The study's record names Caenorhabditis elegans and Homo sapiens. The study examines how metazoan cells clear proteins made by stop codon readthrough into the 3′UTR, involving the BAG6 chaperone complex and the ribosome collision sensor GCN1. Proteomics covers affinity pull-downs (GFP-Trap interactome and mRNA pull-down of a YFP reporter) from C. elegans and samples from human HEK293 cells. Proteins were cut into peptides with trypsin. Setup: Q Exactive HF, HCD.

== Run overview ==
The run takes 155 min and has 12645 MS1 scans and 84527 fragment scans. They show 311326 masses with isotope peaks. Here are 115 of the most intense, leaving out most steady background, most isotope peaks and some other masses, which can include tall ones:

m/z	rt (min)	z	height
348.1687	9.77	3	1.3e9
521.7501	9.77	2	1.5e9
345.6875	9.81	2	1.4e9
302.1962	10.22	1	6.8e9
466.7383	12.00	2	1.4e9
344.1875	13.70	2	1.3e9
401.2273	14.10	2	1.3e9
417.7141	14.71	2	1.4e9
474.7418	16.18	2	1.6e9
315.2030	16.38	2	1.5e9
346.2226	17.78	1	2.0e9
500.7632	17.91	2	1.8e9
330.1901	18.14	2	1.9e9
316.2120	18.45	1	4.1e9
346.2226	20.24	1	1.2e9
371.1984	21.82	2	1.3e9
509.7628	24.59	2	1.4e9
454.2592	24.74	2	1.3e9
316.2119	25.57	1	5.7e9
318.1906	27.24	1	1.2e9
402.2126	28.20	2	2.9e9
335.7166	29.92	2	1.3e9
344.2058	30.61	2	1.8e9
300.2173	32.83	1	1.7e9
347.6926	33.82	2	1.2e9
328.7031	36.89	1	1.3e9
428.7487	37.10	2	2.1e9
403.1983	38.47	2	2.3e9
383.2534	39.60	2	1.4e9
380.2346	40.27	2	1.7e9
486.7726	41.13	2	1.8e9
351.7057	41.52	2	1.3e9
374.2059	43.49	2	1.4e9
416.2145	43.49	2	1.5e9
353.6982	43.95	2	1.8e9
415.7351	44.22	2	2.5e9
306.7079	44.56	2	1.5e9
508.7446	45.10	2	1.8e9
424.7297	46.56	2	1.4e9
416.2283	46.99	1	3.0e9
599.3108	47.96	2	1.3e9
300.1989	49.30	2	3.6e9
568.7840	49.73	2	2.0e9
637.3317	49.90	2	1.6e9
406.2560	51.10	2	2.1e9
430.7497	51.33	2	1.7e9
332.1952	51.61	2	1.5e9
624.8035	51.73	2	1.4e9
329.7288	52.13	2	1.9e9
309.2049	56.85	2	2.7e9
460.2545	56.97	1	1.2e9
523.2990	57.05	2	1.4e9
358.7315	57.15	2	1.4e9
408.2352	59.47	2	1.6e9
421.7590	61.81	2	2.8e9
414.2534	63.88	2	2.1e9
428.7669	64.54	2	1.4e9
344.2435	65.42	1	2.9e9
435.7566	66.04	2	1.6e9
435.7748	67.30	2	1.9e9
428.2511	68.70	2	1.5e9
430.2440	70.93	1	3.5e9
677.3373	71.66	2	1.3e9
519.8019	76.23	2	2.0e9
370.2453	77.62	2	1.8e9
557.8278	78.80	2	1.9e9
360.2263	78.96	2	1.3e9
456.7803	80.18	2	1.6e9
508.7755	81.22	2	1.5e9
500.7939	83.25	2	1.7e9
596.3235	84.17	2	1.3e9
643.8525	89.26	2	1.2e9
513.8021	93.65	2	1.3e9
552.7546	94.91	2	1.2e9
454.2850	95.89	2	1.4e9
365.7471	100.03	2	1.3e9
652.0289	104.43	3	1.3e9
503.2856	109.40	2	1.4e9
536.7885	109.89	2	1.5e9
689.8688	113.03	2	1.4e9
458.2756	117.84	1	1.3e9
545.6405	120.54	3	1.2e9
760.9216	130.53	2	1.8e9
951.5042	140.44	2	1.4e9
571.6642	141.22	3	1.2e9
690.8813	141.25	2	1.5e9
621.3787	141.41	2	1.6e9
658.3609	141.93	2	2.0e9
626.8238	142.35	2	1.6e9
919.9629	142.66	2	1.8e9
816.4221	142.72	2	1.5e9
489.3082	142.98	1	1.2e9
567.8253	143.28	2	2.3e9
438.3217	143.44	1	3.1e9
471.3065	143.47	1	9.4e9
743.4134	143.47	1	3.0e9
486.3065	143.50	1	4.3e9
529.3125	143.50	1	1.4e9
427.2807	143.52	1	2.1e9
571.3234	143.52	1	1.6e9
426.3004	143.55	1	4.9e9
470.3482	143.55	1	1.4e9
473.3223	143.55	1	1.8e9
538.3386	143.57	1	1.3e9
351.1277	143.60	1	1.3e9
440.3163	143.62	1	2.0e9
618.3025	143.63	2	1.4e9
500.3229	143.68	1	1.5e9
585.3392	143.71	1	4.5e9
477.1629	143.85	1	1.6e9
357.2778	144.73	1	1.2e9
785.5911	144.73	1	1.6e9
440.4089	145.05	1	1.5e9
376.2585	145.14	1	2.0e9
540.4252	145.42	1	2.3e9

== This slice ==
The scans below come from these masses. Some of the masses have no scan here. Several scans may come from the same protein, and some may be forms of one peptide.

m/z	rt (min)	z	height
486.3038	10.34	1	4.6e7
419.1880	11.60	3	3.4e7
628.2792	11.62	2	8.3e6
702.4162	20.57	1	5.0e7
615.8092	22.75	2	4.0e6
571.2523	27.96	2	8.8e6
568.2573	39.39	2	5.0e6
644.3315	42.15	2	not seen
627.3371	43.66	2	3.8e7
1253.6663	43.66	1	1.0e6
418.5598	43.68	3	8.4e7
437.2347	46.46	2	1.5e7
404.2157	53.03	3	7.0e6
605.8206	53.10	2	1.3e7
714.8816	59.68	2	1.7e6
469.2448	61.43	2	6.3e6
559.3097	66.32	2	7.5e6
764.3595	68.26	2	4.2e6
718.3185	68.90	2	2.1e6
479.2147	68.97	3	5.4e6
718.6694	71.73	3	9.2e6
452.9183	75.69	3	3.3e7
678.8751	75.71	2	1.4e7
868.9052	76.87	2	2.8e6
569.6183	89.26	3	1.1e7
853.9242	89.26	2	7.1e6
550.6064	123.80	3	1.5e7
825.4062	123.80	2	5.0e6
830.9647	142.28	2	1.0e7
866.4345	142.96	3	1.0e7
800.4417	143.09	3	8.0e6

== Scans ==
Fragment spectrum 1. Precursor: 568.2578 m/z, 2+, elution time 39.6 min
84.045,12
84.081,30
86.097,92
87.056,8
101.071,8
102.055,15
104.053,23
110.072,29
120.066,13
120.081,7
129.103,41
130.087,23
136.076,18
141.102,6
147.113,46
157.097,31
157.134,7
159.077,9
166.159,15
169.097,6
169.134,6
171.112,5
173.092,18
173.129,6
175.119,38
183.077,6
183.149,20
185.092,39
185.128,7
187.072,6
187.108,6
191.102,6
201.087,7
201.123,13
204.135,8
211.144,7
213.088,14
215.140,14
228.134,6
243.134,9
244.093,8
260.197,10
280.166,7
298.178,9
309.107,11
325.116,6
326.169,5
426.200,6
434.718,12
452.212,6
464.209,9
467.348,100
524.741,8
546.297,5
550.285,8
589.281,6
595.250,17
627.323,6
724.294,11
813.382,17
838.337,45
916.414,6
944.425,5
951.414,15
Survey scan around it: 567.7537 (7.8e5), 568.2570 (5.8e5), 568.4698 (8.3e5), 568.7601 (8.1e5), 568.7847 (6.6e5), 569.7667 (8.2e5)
Fragment annotation: y1+ (175.119) | y4+ (464.209) | y5+ (595.250) | y6+ (724.294) | y7+ (838.337) | y8+ (951.414) | y9++ (524.741) | b2+ (185.092) | b3+ (298.178) | b3-H2O+ (280.166) | a2+ (157.097) | immonium E-H2O (84.045) | immonium L/I (86.097) | immonium N (87.056) | immonium E (102.055) | immonium M (104.053)
Sequence: SPINEMSSDR, 0.99

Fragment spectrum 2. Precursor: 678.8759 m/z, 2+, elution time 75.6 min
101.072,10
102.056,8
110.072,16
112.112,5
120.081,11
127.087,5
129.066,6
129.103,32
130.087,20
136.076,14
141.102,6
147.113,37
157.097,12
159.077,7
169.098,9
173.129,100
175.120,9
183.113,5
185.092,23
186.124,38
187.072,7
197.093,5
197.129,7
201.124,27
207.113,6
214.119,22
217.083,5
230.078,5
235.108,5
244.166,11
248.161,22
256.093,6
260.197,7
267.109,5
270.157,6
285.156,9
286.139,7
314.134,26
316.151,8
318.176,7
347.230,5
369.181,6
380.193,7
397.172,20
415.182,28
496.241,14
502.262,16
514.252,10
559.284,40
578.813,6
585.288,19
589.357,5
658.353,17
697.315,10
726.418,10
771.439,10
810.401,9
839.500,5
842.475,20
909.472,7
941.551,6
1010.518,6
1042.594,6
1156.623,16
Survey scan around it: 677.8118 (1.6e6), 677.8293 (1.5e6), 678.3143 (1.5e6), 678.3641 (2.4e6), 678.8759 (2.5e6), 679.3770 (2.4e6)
Fragment annotation: y1+ (147.113) | y2+ (248.161) | y3+ (347.230) | y5+ (589.357) | y6+ (726.418) | y7+ (839.500) | y10+ (1156.623) | y10++ (578.813) | b2+ (201.124) | b3+ (316.151) | b9+ (1010.518) | y1-H2O+ (129.103) | y1-NH3+ (130.087) | b2-H2O+ (183.113) | a2+ (173.129) | int. LHE (380.193) | immonium E (102.056) | immonium H (110.072)
Sequence: TVDTTLHEIVTK, 0.99

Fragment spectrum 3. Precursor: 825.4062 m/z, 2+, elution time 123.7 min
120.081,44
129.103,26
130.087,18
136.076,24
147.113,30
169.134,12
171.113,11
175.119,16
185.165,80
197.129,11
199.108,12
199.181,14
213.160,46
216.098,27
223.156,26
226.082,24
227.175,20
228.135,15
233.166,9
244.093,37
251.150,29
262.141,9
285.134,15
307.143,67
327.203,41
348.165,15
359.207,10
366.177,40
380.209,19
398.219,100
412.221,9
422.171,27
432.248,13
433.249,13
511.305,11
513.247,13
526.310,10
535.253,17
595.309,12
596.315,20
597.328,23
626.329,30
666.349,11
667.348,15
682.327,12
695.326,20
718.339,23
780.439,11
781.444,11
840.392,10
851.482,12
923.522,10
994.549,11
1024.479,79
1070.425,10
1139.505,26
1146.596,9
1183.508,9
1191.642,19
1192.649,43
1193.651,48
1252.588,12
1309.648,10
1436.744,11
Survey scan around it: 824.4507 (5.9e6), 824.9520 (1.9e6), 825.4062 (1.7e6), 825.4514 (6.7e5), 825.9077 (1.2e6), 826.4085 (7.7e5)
Fragment annotation: y1+ (147.113) | y2+ (307.143) | y3+ (422.171) | y4+ (535.253) | y5+ (682.327) | y7+ (840.392) | y9+ (1024.479) | y10+ (1139.505) | y11+ (1252.588) | y12++ (695.326) | b3+ (398.219) | b4+ (511.305) | b5+ (626.329) | y1-H2O+ (129.103) | y1-NH3+ (130.087) | b3-H2O+ (380.209) | a2+ (233.166) | int. HLD (366.177) | int. FHLD (513.247) | immonium F (120.081)
Sequence: LFHLDPSGTFIDC(+57.02)K, 0.99

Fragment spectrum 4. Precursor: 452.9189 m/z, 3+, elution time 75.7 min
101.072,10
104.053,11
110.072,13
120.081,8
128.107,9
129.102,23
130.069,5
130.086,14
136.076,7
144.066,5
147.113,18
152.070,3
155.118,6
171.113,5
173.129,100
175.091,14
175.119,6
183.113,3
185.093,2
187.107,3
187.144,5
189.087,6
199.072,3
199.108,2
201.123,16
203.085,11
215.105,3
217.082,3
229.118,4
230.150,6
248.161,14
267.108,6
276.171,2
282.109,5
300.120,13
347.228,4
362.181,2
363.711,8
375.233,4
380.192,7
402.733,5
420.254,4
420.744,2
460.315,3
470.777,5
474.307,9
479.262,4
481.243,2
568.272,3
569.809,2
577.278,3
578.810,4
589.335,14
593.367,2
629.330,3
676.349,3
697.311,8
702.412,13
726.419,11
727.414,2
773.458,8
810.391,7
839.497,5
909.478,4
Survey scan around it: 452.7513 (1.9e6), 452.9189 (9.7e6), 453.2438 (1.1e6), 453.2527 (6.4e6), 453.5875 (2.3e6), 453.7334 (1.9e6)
Same neutral mass as scan 2, in a different charge state and at about the same time. The peaks in common include that scan's b2+, y1+, y2+, y3+, y6+, y7+ and y10++.
Fragment annotation: y1+ (147.113) | y2+ (248.161) | y3+ (347.228) | y4+ (460.315) | y6+ (726.419) | y6++ (363.711) | y7+ (839.497) | y7++ (420.254) | y8++ (470.777) | y10++ (578.810) | b2+ (201.123) | y1-H2O+ (129.102) | y1-NH3+ (130.086) | y2-H2O+ (230.150) | y10-H2O++ (569.809) | b2-H2O+ (183.113) | a2+ (173.129) | int. VD-CO (187.107) | int. DT-CO (189.087) | int. DT-H2O (199.072) | int. VD (215.105) | int. DT (217.082) | int. HE (267.108) | int. LHE-H2O (362.181) | int. LHE (380.192) | int. HEIV (479.262) | int. TLHE (481.243) | immonium H (110.072)
Sequence: TVDTTLHEIVTK, 0.99

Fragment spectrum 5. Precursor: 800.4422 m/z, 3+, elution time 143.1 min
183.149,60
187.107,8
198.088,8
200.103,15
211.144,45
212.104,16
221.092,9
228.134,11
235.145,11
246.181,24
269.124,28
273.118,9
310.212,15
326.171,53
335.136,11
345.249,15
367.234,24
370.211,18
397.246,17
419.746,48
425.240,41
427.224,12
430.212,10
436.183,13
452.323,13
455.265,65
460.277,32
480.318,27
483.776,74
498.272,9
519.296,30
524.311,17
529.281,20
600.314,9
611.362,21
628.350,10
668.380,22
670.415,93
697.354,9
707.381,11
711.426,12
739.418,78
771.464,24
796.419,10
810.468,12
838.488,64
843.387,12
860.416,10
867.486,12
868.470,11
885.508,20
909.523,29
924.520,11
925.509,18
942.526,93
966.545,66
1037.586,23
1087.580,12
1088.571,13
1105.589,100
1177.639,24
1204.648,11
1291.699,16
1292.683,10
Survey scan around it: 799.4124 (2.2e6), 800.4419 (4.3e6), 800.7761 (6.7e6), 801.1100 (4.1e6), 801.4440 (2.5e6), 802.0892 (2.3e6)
Fragment annotation: y2+ (246.181) | y3+ (345.249) | y4+ (460.277) | y6+ (670.415) | y7+ (771.464) | y8+ (885.508) | y9+ (942.526) | y10+ (1105.589) | y11+ (1204.648) | y12+ (1291.699) | b2+ (211.144) | b3+ (310.212) | b4+ (367.234) | b5+ (480.318) | b6+ (611.362) | b7+ (668.380) | b8+ (739.418) | b9+ (838.488) | b10+ (909.523) | b11+ (966.545) | b12+ (1037.586) | y8-H2O+ (867.486) | y8-NH3+ (868.470) | y9-H2O+ (924.520) | y10-H2O+ (1087.580) | y10-NH3+ (1088.571) | b14-H2O+ (1177.639) | a2+ (183.149) | a5+ (452.323) | a8+ (711.426) | int. SV (187.107) | int. AGA (200.103) | int. YG (221.092) | int. GAV (228.134) | int. GNT (273.118) | int. PID (326.171) | int. YGN (335.136) | int. PIDV (425.240) | int. YGNT (436.183) | int. PIDVV (524.311)
Sequence: PIVGLMGAVAGAASVYGNTPIDVVK, 0.99

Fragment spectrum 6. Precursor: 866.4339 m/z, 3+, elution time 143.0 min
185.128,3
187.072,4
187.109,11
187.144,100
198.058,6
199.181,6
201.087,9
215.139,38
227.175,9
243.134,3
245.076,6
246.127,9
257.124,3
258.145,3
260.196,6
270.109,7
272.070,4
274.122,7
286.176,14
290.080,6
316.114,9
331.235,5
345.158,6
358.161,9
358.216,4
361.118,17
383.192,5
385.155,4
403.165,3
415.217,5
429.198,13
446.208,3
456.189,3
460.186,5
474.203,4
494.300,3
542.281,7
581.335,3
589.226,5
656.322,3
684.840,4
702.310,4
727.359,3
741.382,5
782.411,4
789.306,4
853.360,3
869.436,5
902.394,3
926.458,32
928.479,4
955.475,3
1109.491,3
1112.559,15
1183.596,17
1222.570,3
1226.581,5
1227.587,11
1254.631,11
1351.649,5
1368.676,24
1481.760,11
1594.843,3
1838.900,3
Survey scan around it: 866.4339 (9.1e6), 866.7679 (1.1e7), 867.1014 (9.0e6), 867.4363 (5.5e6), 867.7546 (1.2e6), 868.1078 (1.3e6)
Fragment annotation: y2+ (260.196) | y3+ (331.235) | y4+ (494.300) | y5+ (581.335) | y7+ (782.411) | y8+ (869.436) | y9+ (926.458) | y10+ (1112.559) | y11+ (1183.596) | y12+ (1254.631) | y13+ (1368.676) | y13++ (684.840) | y14+ (1481.760) | y14++ (741.382) | y15+ (1594.843) | y17+ (1838.900) | y18++ (955.475) | b2+ (215.139) | b3+ (286.176) | b4+ (415.217) | y7-NH3++ (383.192) | y13-NH3+ (1351.649) | a2+ (187.144) | int. IA (185.128) | int. AD (187.072) | int. LI-CO (199.181) | int. AE (201.087) | int. LI (227.175) | int. EL (243.134) | int. DE (245.076) | int. C(+57.02)L-CO (246.127) | int. NAA (257.124) | int. AK(+58.01) (258.145) | int. EC(+57.02)-H2O (272.070) | int. C(+57.02)L (274.122) | int. EC(+57.02) (290.080) | int. ADE (316.114) | int. C(+57.02)LA (345.158) | int. DEL (358.161) | int. AEC(+57.02) (361.118) | int. EC(+57.02)L-H2O (385.155) | int. EC(+57.02)L (403.165) | int. LADE (429.198) | int. C(+57.02)LAD (460.186) | int. IAEC(+57.02) (474.203)
Sequence: TIAEC(+57.02)LADELINAAK(+58.01)GSSNSYAIK, 0.75

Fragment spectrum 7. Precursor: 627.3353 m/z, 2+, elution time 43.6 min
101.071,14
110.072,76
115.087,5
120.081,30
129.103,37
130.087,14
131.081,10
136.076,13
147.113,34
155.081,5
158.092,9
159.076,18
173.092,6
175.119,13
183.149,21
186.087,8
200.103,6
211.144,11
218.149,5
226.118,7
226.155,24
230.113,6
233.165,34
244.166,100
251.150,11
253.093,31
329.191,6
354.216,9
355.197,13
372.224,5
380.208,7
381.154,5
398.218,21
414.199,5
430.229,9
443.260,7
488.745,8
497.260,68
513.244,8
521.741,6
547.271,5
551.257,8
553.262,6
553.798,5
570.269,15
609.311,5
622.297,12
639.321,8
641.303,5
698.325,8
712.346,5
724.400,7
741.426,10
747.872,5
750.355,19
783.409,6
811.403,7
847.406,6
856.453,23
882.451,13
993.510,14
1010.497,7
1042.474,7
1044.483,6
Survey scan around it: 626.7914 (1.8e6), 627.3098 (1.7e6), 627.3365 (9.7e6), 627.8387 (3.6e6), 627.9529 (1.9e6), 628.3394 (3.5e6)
Fragment annotation: y1+ (147.113) | y2+ (244.166) | y3+ (372.224) | y4+ (443.260) | y7+ (741.426) | y8+ (856.453) | y9+ (993.510) | y9++ (497.260) | y10++ (553.798) | b3+ (398.218) | b4+ (513.244) | b5+ (641.303) | b6+ (698.325) | b7+ (811.403) | b8+ (882.451) | b9+ (1010.497) | y1-H2O+ (129.103) | y1-NH3+ (130.087) | y2-H2O+ (226.155) | y3-H2O+ (354.216) | y3-NH3+ (355.197) | y7-NH3+ (724.400) | y9-NH3++ (488.745) | b3-H2O+ (380.208) | a2+ (233.165) | a7+ (783.409) | int. QG-CO (158.092) | int. QG (186.087) | int. AQ (200.103) | int. QP (226.118) | int. IH (251.150) | int. HD (253.093) | int. HDQ (381.154) | int. DQGL (414.199) | immonium Q (101.071) | immonium H (110.072) | immonium F (120.081)
Sequence: FIHDQGLAQPK, 0.99

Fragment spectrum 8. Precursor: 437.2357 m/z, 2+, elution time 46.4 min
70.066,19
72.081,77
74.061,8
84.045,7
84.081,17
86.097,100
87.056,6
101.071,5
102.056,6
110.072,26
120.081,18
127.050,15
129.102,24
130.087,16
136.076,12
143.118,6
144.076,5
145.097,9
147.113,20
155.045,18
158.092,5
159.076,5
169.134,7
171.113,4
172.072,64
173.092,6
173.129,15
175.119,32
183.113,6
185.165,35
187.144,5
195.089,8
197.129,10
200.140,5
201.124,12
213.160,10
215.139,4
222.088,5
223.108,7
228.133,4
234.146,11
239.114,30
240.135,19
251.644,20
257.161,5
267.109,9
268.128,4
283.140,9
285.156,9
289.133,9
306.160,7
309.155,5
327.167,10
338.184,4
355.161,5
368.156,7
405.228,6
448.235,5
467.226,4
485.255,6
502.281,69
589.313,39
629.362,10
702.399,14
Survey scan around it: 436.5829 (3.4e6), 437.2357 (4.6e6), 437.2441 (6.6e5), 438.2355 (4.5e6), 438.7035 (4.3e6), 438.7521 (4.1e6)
Fragment annotation: y1+ (175.119) | y2+ (306.160) | y3+ (405.228) | y4+ (502.281) | y4++ (251.644) | y5+ (589.313) | y6+ (702.399) | b2+ (172.072) | b3+ (285.156) | y1-NH3+ (158.092) | y2-NH3+ (289.133) | y4-NH3+ (485.255) | b2-NH3+ (155.045) | b3-NH3+ (268.128) | b4-NH3+ (355.161) | a2+ (144.076) | a3+ (257.161) | int. PV-CO (169.134) | int. LS-CO (173.129) | int. LS-H2O (183.113) | int. PV (197.129) | int. NL-CO (200.140) | int. LS (201.124) | int. NL (228.133) | immonium P (70.066) | immonium V (72.081) | immonium L/I (86.097) | immonium N (87.056)
Sequence: GNLSPVMR, 0.99

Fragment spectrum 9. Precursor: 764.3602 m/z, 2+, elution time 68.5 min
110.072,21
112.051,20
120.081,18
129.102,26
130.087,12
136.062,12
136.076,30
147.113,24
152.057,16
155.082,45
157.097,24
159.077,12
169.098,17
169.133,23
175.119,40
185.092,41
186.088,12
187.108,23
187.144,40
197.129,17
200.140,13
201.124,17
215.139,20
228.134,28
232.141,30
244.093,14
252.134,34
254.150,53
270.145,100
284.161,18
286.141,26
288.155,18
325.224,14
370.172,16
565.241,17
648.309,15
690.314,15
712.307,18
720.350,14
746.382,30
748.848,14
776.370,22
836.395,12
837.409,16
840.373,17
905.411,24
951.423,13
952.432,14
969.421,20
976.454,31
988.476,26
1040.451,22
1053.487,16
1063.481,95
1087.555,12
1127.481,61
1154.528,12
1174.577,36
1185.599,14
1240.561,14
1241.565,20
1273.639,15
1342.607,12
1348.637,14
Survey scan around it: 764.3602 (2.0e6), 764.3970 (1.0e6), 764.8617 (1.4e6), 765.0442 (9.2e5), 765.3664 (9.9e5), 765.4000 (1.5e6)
Fragment annotation: y1+ (175.119) | y4+ (565.241) | y5+ (712.307) | y6+ (840.373) | y7+ (969.421) | y8+ (1040.451) | y9+ (1127.481) | y10+ (1240.561) | b2+ (187.108) | b3+ (288.155) | y5-CH4SO+ (648.309) | y6-CH4SO+ (776.370) | y7-CH4SO+ (905.411) | y8-CH4SO+ (976.454) | y9-CH4SO+ (1063.481) | b2-H2O+ (169.098) | b3-H2O+ (270.145) | immonium F (120.081) | y10+ M+1 (1241.565)
Sequence: VSTISAEQFNEM(+15.99)R, 0.99

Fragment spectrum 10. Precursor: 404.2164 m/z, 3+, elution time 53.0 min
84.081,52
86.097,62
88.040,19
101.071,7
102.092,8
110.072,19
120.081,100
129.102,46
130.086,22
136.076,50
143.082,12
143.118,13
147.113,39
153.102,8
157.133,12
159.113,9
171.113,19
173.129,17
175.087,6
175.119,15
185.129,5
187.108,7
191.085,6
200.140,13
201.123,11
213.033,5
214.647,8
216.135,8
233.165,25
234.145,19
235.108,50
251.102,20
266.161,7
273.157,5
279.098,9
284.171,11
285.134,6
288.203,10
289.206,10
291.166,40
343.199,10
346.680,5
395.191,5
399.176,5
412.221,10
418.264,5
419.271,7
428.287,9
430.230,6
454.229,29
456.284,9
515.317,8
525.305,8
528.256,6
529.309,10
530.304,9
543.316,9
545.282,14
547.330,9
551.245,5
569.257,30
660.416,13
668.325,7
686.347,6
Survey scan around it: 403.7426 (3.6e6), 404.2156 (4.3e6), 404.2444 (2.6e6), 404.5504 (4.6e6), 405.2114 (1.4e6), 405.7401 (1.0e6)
Fragment annotation: y1+ (147.113) | y2+ (234.145) | y3+ (291.166) | y4+ (454.229) | y5+ (569.257) | y5++ (285.134) | y6+ (668.325) | b3+ (343.199) | b4+ (456.284) | b5+ (543.316) | y1-H2O+ (129.102) | y1-NH3+ (130.086) | y2-H2O+ (216.135) | y3-H2O+ (273.157) | y5-H2O+ (551.245) | b5-H2O+ (525.305) | a4+ (428.287) | a5+ (515.317) | immonium K-NH3 (84.081) | immonium L/I (86.097) | immonium D (88.040) | immonium Y (136.076)
Sequence: KVDISVDYGSK, 0.99

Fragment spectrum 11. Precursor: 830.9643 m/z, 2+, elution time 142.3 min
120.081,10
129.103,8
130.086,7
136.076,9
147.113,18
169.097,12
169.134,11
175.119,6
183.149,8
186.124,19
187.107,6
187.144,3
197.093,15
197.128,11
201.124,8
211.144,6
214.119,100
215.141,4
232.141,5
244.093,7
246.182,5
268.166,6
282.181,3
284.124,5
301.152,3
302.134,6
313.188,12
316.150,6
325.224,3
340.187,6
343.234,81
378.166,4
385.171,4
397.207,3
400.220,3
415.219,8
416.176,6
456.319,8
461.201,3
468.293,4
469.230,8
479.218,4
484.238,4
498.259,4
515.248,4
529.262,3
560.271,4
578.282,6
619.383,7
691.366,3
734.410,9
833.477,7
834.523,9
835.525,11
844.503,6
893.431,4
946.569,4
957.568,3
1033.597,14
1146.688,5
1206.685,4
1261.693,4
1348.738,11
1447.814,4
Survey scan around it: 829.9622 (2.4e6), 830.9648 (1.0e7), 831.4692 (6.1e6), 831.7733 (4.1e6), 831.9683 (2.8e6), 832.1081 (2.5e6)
Fragment annotation: y1+ (147.113) | y2+ (246.182) | y3+ (343.234) | y4+ (456.319) | y5+ (619.383) | y6+ (734.410) | y7+ (833.477) | y8+ (946.569) | y9+ (1033.597) | y10+ (1146.688) | y12+ (1348.738) | y13+ (1447.814) | b2+ (214.119) | b3+ (313.188) | b4+ (400.220) | b5+ (515.248) | y1-H2O+ (129.103) | y1-NH3+ (130.086) | y3-H2O+ (325.224) | b2-NH3+ (197.093) | a2+ (186.124) | int. VS-H2O (169.097) | int. PV-CO (169.134) | int. IP-CO (183.149) | int. VS (187.107) | int. PV (197.128) | int. IS (201.124) | int. IP (211.144) | int. VSD-H2O (284.124) | int. NVS (301.152) | int. VSD (302.134) | int. SDI (316.150) | int. VDY (378.166) | int. VSDI (415.219) | int. NVSD (416.176) | immonium Y (136.076)
Sequence: VNVSDISLVDYIPVK, 0.99

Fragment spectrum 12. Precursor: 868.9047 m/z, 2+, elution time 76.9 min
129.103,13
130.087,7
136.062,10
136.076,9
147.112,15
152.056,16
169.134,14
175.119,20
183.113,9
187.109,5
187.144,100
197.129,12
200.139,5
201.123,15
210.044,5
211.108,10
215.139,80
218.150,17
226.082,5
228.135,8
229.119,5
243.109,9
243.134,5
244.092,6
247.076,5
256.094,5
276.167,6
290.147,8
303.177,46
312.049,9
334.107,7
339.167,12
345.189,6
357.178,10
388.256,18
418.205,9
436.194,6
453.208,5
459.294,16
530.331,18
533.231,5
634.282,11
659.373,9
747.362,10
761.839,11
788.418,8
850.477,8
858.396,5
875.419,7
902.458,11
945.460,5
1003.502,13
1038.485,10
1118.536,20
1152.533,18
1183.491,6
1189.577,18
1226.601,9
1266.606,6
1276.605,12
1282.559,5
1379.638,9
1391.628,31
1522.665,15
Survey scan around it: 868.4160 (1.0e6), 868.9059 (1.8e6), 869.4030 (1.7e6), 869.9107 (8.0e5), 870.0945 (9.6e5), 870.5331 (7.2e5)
Fragment annotation: y1+ (147.112) | y2+ (218.150) | y4+ (388.256) | y5+ (459.294) | y6+ (530.331) | y7+ (659.373) | y8+ (788.418) | y9+ (902.458) | y10+ (1003.502) | y11+ (1118.536) | y12+ (1189.577) | y13+ (1276.605) | y14+ (1391.628) | y15+ (1522.665) | y15++ (761.839) | b2+ (215.139) | y1-H2O+ (129.103) | y1-NH3+ (130.087) | y2-H2O+ (200.139) | y2-NH3+ (201.123) | b2-H2O+ (197.129) | a2+ (187.144) | int. NE-H2O (226.082) | int. NE (244.092) | int. MN(+0.98) (247.076) | int. MN(+0.98)S (334.107)
Sequence: TLMN(+0.98)SADTNEEAAGLAK, 0.99

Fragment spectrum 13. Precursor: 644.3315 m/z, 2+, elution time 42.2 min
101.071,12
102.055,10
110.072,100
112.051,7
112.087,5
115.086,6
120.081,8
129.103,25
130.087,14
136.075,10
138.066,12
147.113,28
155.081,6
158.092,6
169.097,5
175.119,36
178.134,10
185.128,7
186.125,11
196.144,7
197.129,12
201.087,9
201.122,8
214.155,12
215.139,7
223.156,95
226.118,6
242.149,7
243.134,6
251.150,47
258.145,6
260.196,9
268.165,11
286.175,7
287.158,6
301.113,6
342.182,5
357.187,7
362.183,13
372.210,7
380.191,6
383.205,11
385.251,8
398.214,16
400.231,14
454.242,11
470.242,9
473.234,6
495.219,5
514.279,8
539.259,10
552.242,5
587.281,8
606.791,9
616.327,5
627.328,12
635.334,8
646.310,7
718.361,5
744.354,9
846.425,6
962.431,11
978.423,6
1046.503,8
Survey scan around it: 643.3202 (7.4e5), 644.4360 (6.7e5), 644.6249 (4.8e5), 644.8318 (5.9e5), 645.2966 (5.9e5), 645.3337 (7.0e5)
Fragment annotation: y1+ (147.113) | y5+ (646.310) | y7+ (846.425) | y9+ (1046.503) | b2+ (242.149) | y1-H2O+ (129.103) | y1-NH3+ (130.087) | y2-NH3+ (258.145) | a1+ (101.071) | a2+ (214.155) | immonium E (102.055)
Sequence: QLAESLEQNQK, 0.90

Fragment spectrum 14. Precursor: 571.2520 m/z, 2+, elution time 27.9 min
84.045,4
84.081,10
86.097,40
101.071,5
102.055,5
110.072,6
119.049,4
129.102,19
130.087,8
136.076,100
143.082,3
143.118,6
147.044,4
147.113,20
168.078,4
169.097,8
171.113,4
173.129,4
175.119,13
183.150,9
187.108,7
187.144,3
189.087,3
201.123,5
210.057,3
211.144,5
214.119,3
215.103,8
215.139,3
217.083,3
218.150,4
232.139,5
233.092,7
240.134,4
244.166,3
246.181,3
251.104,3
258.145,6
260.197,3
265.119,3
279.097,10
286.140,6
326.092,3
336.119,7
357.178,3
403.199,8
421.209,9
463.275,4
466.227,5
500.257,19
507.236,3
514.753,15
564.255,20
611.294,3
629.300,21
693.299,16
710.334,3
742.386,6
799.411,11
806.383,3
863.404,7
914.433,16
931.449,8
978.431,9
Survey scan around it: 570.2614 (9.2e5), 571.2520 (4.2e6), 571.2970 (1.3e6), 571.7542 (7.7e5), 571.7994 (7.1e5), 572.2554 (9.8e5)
Fragment annotation: y1+ (175.119) | y2+ (232.139) | y4+ (507.236) | y5+ (564.255) | y6+ (693.299) | y7+ (806.383) | y8+ (863.404) | y9+ (978.431) | b2+ (279.097) | b3+ (336.119) | y5-CH4SO+ (500.257) | y6-CH4SO+ (629.300) | y7-CH4SO+ (742.386) | y8-CH4SO+ (799.411) | y9-CH4SO+ (914.433) | a2+ (251.104) | int. GL-CO (143.118) | int. GL (171.113) | int. N(+0.98)GL (286.140) | int. GLEG (357.178) | immonium E-H2O (84.045) | immonium L/I (86.097) | immonium Q (101.071) | immonium E (102.055) | immonium Y (136.076)
Sequence: YN(+0.98)GLEGQM(+15.99)GR, 0.99

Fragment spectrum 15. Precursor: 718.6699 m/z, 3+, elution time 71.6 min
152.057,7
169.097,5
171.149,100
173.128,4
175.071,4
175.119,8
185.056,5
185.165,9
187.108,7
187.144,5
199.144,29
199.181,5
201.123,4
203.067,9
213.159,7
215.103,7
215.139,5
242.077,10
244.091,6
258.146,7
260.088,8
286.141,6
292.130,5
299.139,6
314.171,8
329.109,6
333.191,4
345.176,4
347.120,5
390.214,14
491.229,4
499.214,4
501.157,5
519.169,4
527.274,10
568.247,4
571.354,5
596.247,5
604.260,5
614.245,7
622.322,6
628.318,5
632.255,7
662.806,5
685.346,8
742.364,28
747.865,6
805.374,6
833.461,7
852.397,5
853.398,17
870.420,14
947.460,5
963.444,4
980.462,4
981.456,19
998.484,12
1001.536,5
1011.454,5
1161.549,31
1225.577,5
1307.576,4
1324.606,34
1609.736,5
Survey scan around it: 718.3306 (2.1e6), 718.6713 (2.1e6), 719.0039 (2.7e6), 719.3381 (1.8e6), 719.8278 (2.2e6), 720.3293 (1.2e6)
Fragment annotation: y2+ (333.191) | y3+ (390.214) | y4+ (527.274) | y5+ (628.318) | y6+ (685.346) | y7+ (742.364) | y8+ (870.420) | y9+ (998.484) | y10+ (1161.549) | y11+ (1324.606) | y11++ (662.806) | y13++ (747.865) | y14+ (1609.736) | y14++ (805.374) | b2+ (199.144) | b3+ (314.171) | y8-H2O+ (852.397) | y8-NH3+ (853.398) | y9-H2O+ (980.462) | y9-NH3+ (981.456) | y9-NH3++ (491.229) | y11-NH3+ (1307.576) | a2+ (171.149) | int. DS-CO (175.071) | int. DS-H2O (185.056) | int. VD-CO (187.108) | int. DS (203.067) | int. VD (215.103) | int. DSG-H2O (242.077) | int. DSG (260.088) | int. N(+0.98)GI (286.141) | int. YQ (292.130) | int. DSGS (347.120)
Sequence: VVDSGSN(+0.98)GIYYQQGGTHGWK, 0.98

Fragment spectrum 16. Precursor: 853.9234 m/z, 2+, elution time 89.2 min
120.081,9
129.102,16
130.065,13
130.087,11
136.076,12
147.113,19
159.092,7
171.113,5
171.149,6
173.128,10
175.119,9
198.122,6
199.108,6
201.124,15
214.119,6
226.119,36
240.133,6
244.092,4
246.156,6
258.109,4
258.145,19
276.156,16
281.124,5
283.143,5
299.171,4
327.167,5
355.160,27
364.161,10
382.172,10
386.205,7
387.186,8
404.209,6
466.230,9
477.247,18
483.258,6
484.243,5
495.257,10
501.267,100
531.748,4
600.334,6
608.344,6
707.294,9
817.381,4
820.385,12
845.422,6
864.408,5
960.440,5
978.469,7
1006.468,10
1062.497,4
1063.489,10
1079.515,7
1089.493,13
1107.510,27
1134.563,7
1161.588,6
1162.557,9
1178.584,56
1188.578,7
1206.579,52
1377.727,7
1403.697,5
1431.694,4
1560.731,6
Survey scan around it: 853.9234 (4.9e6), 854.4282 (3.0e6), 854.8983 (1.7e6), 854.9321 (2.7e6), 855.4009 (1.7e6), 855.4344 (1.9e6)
Fragment annotation: y1+ (147.113) | y2+ (276.156) | y3+ (404.209) | y4+ (501.267) | y5+ (600.334) | b5+ (707.294) | b6+ (820.385) | b7+ (1006.468) | b8+ (1107.510) | b9+ (1206.579) | b11+ (1431.694) | b12+ (1560.731) | y1-H2O+ (129.102) | y1-NH3+ (130.087) | y2-H2O+ (258.145) | y3-H2O+ (386.205) | y3-NH3+ (387.186) | y4-H2O+ (483.258) | y4-NH3+ (484.243) | b8-H2O+ (1089.493) | b9-H2O+ (1188.578) | a7+ (978.469) | a8+ (1079.515) | a9+ (1178.584) | a11+ (1403.697) | int. TV-CO (173.128) | int. PQ-CO (198.122) | int. TV (201.124) | int. PQ (226.119) | int. QE (258.109) | int. PQE (355.160) | immonium Y (136.076) | immonium W (159.092)
Sequence: RYEEELWTVPQEK, 0.99

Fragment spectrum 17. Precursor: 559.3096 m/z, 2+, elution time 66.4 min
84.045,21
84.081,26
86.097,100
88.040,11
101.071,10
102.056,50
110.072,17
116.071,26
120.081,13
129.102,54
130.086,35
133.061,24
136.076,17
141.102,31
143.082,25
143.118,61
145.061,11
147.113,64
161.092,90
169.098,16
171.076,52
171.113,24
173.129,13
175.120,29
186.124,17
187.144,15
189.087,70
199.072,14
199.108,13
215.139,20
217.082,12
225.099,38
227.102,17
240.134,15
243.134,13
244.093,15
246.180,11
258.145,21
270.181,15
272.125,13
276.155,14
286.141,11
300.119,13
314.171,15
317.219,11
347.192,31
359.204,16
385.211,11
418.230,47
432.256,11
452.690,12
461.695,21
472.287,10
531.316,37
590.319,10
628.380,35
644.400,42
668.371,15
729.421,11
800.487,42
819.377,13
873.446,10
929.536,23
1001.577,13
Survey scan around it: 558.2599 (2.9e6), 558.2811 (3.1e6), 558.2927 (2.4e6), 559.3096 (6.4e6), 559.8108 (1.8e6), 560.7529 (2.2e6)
Fragment annotation: y1+ (147.113) | y2+ (276.155) | y3+ (347.192) | y4+ (418.230) | y5+ (531.316) | y6+ (644.400) | y8+ (800.487) | y9+ (929.536) | b2+ (189.087) | y1-H2O+ (129.102) | y1-NH3+ (130.086) | y2-H2O+ (258.145) | b2-H2O+ (171.076) | b3-H2O+ (300.119) | a2+ (161.092) | int. AA (143.082) | int. SE-H2O (199.072) | int. SE (217.082) | int. GVL (270.181) | int. AAE (272.125) | int. EGV (286.141) | int. LAAE (385.211) | immonium E-H2O (84.045) | immonium K-NH3 (84.081) | immonium L/I (86.097) | immonium E (102.056)
Sequence: TSEGVLLAAEK, 0.99

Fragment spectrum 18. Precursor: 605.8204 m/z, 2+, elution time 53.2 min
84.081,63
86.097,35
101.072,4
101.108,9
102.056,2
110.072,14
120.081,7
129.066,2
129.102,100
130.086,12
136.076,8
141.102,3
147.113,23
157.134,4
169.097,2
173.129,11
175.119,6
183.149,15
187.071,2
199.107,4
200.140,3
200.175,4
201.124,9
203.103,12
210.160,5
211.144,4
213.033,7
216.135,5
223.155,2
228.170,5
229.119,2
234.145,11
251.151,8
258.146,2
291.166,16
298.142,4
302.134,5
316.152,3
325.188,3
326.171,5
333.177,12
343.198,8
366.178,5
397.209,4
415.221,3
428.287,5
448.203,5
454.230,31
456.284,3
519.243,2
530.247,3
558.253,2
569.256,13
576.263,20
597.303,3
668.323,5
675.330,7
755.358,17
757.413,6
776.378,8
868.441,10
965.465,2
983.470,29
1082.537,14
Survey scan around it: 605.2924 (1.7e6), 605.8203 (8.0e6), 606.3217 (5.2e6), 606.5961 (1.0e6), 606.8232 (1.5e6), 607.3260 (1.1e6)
Same neutral mass as scan 10, in a different charge state and at about the same time. Recurring here: that scan's b3+, b4+, y1+, y2+, y3+, y4+, y5+ and y6+.
Fragment annotation: y1+ (147.113) | y2+ (234.145) | y3+ (291.166) | y4+ (454.230) | y5+ (569.256) | y6+ (668.323) | y7+ (755.358) | y8+ (868.441) | y9+ (983.470) | y10+ (1082.537) | b2+ (228.170) | b3+ (343.198) | b4+ (456.284) | b7+ (757.413) | y1-H2O+ (129.102) | y1-NH3+ (130.086) | y2-H2O+ (216.135) | y9-H2O+ (965.465) | b2-H2O+ (210.160) | b2-NH3+ (211.144) | b3-H2O+ (325.188) | b3-NH3+ (326.171) | a1+ (101.108) | a2+ (200.175) | a4+ (428.287) | precursor-NH3++ (597.303) | int. IS-CO (173.129) | int. IS (201.124) | int. DI (229.119) | int. DIS-H2O (298.142) | int. SVD (302.134) | int. DIS (316.152) | int. VDIS (415.221) | immonium K-NH3 (84.081) | immonium L/I (86.097) | immonium Y (136.076)
Sequence: KVDISVDYGSK, 0.99

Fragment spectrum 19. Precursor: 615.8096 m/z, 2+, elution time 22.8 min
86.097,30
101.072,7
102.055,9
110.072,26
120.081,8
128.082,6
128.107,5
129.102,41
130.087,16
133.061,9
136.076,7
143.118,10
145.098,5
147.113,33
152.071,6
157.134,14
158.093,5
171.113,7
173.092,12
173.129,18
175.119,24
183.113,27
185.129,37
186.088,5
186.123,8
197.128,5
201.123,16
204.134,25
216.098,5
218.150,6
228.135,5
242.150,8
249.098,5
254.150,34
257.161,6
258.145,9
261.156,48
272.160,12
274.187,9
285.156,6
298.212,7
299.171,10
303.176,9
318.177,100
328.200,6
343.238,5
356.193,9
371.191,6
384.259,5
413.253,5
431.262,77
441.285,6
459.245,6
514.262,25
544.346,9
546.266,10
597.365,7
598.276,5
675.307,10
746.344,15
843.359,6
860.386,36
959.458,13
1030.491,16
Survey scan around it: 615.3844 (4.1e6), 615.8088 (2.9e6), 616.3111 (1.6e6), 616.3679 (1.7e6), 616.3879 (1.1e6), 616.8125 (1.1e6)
Fragment annotation: y1+ (175.119) | y2+ (303.176) | y4+ (546.266) | y5+ (675.307) | y6+ (746.344) | y7+ (860.386) | y8+ (959.458) | y9+ (1030.491) | b2+ (201.123) | b3+ (272.160) | y1-NH3+ (158.093) | y7-NH3+ (843.359) | b2-H2O+ (183.113) | b3-H2O+ (254.150) | a2+ (173.129) | int. AVN (285.156) | int. AVNA (356.193) | immonium Q (101.072) | immonium E (102.055)
Sequence: VTAVNAENEQR, 0.99

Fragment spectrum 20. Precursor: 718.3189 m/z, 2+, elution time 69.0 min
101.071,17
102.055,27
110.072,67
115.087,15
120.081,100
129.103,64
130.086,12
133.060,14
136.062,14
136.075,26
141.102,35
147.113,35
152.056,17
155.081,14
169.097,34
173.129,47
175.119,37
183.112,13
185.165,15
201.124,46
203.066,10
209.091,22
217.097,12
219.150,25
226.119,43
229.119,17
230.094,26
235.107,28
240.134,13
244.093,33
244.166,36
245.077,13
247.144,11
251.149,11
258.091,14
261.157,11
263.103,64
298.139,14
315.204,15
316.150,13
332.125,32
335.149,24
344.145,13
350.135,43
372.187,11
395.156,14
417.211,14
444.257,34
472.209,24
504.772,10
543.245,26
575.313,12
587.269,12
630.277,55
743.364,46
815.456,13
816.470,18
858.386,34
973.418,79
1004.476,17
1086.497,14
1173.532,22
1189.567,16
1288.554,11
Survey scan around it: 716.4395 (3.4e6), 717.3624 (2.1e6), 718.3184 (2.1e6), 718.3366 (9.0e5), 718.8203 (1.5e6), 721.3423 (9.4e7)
Fragment annotation: y1+ (175.119) | y2+ (335.149) | y3+ (472.209) | y4+ (543.245) | y5+ (630.277) | y6+ (743.364) | y6++ (372.187) | y7+ (858.386) | y8+ (973.418) | y9+ (1086.497) | y10+ (1173.532) | y10++ (587.269) | y11+ (1288.554) | b2+ (263.103) | b3+ (350.135) | b3-H2O+ (332.125) | a2+ (235.107) | int. SI-CO (173.129) | int. SI-H2O (183.112) | int. SI (201.124) | int. DS (203.066) | int. ID (229.119) | int. DSI-H2O (298.139) | int. DSI (316.150) | int. IDD (344.145) | immonium H (110.072) | immonium F (120.081)
Sequence: FDSIDDLSAHC(+57.02)R, 0.99

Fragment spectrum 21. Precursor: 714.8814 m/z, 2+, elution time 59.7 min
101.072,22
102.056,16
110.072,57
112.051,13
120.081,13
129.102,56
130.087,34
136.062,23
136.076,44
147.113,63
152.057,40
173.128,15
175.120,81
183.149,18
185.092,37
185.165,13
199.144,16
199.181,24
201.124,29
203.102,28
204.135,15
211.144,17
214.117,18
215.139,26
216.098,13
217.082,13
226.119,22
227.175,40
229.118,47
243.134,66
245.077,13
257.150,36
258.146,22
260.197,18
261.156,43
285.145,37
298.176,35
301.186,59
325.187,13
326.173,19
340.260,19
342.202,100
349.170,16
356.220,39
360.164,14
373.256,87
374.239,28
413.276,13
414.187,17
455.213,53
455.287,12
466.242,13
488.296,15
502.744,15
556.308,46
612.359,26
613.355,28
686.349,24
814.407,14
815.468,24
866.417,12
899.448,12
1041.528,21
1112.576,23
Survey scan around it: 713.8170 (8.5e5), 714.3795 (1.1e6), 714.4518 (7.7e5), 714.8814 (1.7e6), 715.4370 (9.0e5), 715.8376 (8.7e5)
Fragment annotation: y1+ (147.113) | y3+ (349.170) | y6+ (686.349) | y10+ (1041.528) | y11+ (1112.576) | b2+ (203.102) | y1-H2O+ (129.102) | y1-NH3+ (130.087) | b2-H2O+ (185.092) | b3-H2O+ (298.176) | immonium H (110.072)
Sequence: TTLAGANIHSISDK picked at isotope +1, 0.90

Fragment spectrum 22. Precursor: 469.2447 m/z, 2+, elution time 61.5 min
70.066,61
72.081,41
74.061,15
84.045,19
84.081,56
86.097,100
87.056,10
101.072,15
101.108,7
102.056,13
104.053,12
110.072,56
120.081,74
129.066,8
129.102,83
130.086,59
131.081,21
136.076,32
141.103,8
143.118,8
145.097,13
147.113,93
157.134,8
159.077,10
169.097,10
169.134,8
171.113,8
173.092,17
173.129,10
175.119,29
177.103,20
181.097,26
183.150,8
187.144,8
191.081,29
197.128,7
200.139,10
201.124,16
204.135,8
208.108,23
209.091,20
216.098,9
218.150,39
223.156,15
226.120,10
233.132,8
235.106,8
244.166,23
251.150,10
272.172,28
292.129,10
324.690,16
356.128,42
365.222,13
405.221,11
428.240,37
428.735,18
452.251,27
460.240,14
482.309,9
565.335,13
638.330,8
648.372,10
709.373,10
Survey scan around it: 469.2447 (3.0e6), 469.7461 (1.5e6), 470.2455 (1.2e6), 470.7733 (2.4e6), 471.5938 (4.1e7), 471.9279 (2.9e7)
Fragment annotation: y1+ (147.113) | y2+ (218.150) | y3+ (365.222) | y4+ (452.251) | y5+ (565.335) | y7++ (405.221) | b2+ (226.120) | y1-H2O+ (129.102) | y1-NH3+ (130.086) | y2-H2O+ (200.139) | y2-NH3+ (201.124) | y6-CH4SO+ (648.372) | b2-H2O+ (208.108) | b2-NH3+ (209.091) | b3-NH3+ (356.128) | a1+ (101.072) | precursor-H2O++ (460.240) | int. SF (235.106) | immonium P (70.066) | immonium Q-NH3 (84.045) | immonium K-NH3 (84.081) | immonium L/I (86.097) | immonium K (101.108) | immonium M (104.053) | immonium F (120.081)
Sequence: QPM(+15.99)LSFAK, 0.99

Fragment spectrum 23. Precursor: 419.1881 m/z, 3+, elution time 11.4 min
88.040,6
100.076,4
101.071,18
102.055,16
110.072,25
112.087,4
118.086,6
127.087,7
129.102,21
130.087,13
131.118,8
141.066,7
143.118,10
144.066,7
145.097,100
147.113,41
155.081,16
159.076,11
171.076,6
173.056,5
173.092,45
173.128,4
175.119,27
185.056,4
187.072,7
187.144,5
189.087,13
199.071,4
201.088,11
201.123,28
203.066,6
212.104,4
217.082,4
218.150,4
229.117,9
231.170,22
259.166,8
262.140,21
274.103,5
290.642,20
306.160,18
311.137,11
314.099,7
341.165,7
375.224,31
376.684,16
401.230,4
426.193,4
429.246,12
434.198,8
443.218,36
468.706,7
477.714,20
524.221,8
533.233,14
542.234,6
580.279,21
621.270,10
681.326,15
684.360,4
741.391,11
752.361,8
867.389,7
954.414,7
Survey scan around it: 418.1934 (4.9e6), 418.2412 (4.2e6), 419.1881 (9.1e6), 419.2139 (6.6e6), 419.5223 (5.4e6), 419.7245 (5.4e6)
Fragment annotation: y1+ (175.119) | y2+ (306.160) | y3+ (443.218) | y4+ (580.279) | y4++ (290.642) | y5+ (681.326) | y5++ (341.165) | y6+ (752.361) | y6++ (376.684) | y7+ (867.389) | y7++ (434.198) | y8+ (954.414) | y8++ (477.714) | y9++ (542.234) | b2+ (173.092) | y3-NH3+ (426.193) | y8-H2O++ (468.706) | y9-H2O++ (533.233) | b2-H2O+ (155.081) | a2+ (145.097) | int. DA-CO (159.076) | int. SD-H2O (185.056) | int. DA (187.072) | int. ES-CO (189.087) | int. ES-H2O (199.071) | int. AE (201.088) | int. SD (203.066) | int. ES (217.082) | int. SDA (274.103) | immonium D (88.040) | immonium E (102.055) | immonium H (110.072) | immonium R-NH3 (112.087)
Sequence: TAESDATHHMR, 0.99

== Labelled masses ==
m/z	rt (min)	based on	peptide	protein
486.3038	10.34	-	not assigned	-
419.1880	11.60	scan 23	TAESDATHHMR	4D656
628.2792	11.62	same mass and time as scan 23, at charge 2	TAESDATHHMR	4D656
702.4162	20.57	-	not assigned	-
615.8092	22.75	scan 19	VTAVNAENEQR	npp-21
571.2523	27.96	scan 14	YN(+0.98)GLEGQM(+15.99)GR	4D656
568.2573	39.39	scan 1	SPINEMSSDR	larp-1
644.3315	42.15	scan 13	QLAESLEQNQK	npp-21
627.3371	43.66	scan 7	FIHDQGLAQPK	K11H3.3
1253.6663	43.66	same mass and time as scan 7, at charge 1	FIHDQGLAQPK	K11H3.3
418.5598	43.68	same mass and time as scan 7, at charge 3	FIHDQGLAQPK	K11H3.3
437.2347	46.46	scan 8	GNLSPVMR	K11H3.3
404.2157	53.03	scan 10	KVDISVDYGSK	larp-1
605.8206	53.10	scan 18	KVDISVDYGSK	larp-1
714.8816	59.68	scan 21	TTLAGANIHSISDK picked at isotope +1	csn-1
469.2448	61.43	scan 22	QPM(+15.99)LSFAK	larp-1
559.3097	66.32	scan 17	TSEGVLLAAEK	pas-5
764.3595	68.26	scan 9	VSTISAEQFNEM(+15.99)R	larp-1
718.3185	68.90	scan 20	FDSIDDLSAHC(+57.02)R	acl-1
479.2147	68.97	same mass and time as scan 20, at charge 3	FDSIDDLSAHC(+57.02)R	acl-1
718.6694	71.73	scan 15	VVDSGSN(+0.98)GIYYQQGGTHGWK	larp-1
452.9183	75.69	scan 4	TVDTTLHEIVTK	acl-1
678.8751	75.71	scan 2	TVDTTLHEIVTK	acl-1
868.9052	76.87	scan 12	TLMN(+0.98)SADTNEEAAGLAK	4D656
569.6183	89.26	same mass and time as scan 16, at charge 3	RYEEELWTVPQEK	larp-1
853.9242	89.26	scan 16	RYEEELWTVPQEK	larp-1
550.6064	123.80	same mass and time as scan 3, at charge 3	LFHLDPSGTFIDC(+57.02)K	pas-5
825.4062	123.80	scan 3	LFHLDPSGTFIDC(+57.02)K	pas-5
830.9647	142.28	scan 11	VNVSDISLVDYIPVK	rps-5
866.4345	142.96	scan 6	TIAEC(+57.02)LADELINAAK(+58.01)GSSNSYAIK (uncertain)	rps-5 (or a close relative), if the peptide is right
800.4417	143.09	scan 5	PIVGLMGAVAGAASVYGNTPIDVVK	K11H3.3

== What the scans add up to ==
- Scans 1, 9, 10, 15, 16, 18 and 22: 6 peptides of La-related protein 1 (larp-1, D5MCN2). These scans cover residues 5-12, 264-274, 323-352, 839-851 and 858-870 of its 1150 residues.
- Scans 2, 4 and 20: 2 peptides of Putative 1-acyl-sn-glycerol-3-phosphate acyltransferase acl-1 (acl-1, Q93841). These scans cover residues 148-159 and 232-243 of its 262 residues.
- Scans 3 and 17: 2 peptides of Proteasome subunit alpha type-5 (pas-5, Q95008). These scans cover residues 42-52 and 152-165 of its 248 residues.
- Scans 5, 7 and 8: 3 peptides of Putative tricarboxylate transport protein, mitochondrial (K11H3.3, P34519). These scans cover residues 117-124, 150-160 and 221-245 of its 312 residues.
- Scans 12, 14 and 23: 3 peptides of Endoplasmic reticulum transmembrane protein (4D656, G5EBI0). These scans cover residues 73-93 and 147-163 of its 213 residues.
- Scans 13 and 19: 2 peptides of TPR_MLP1_2 domain-containing protein (npp-21, Q5WRT9). These scans cover residues 693-703 and 952-962 of its 1970 residues.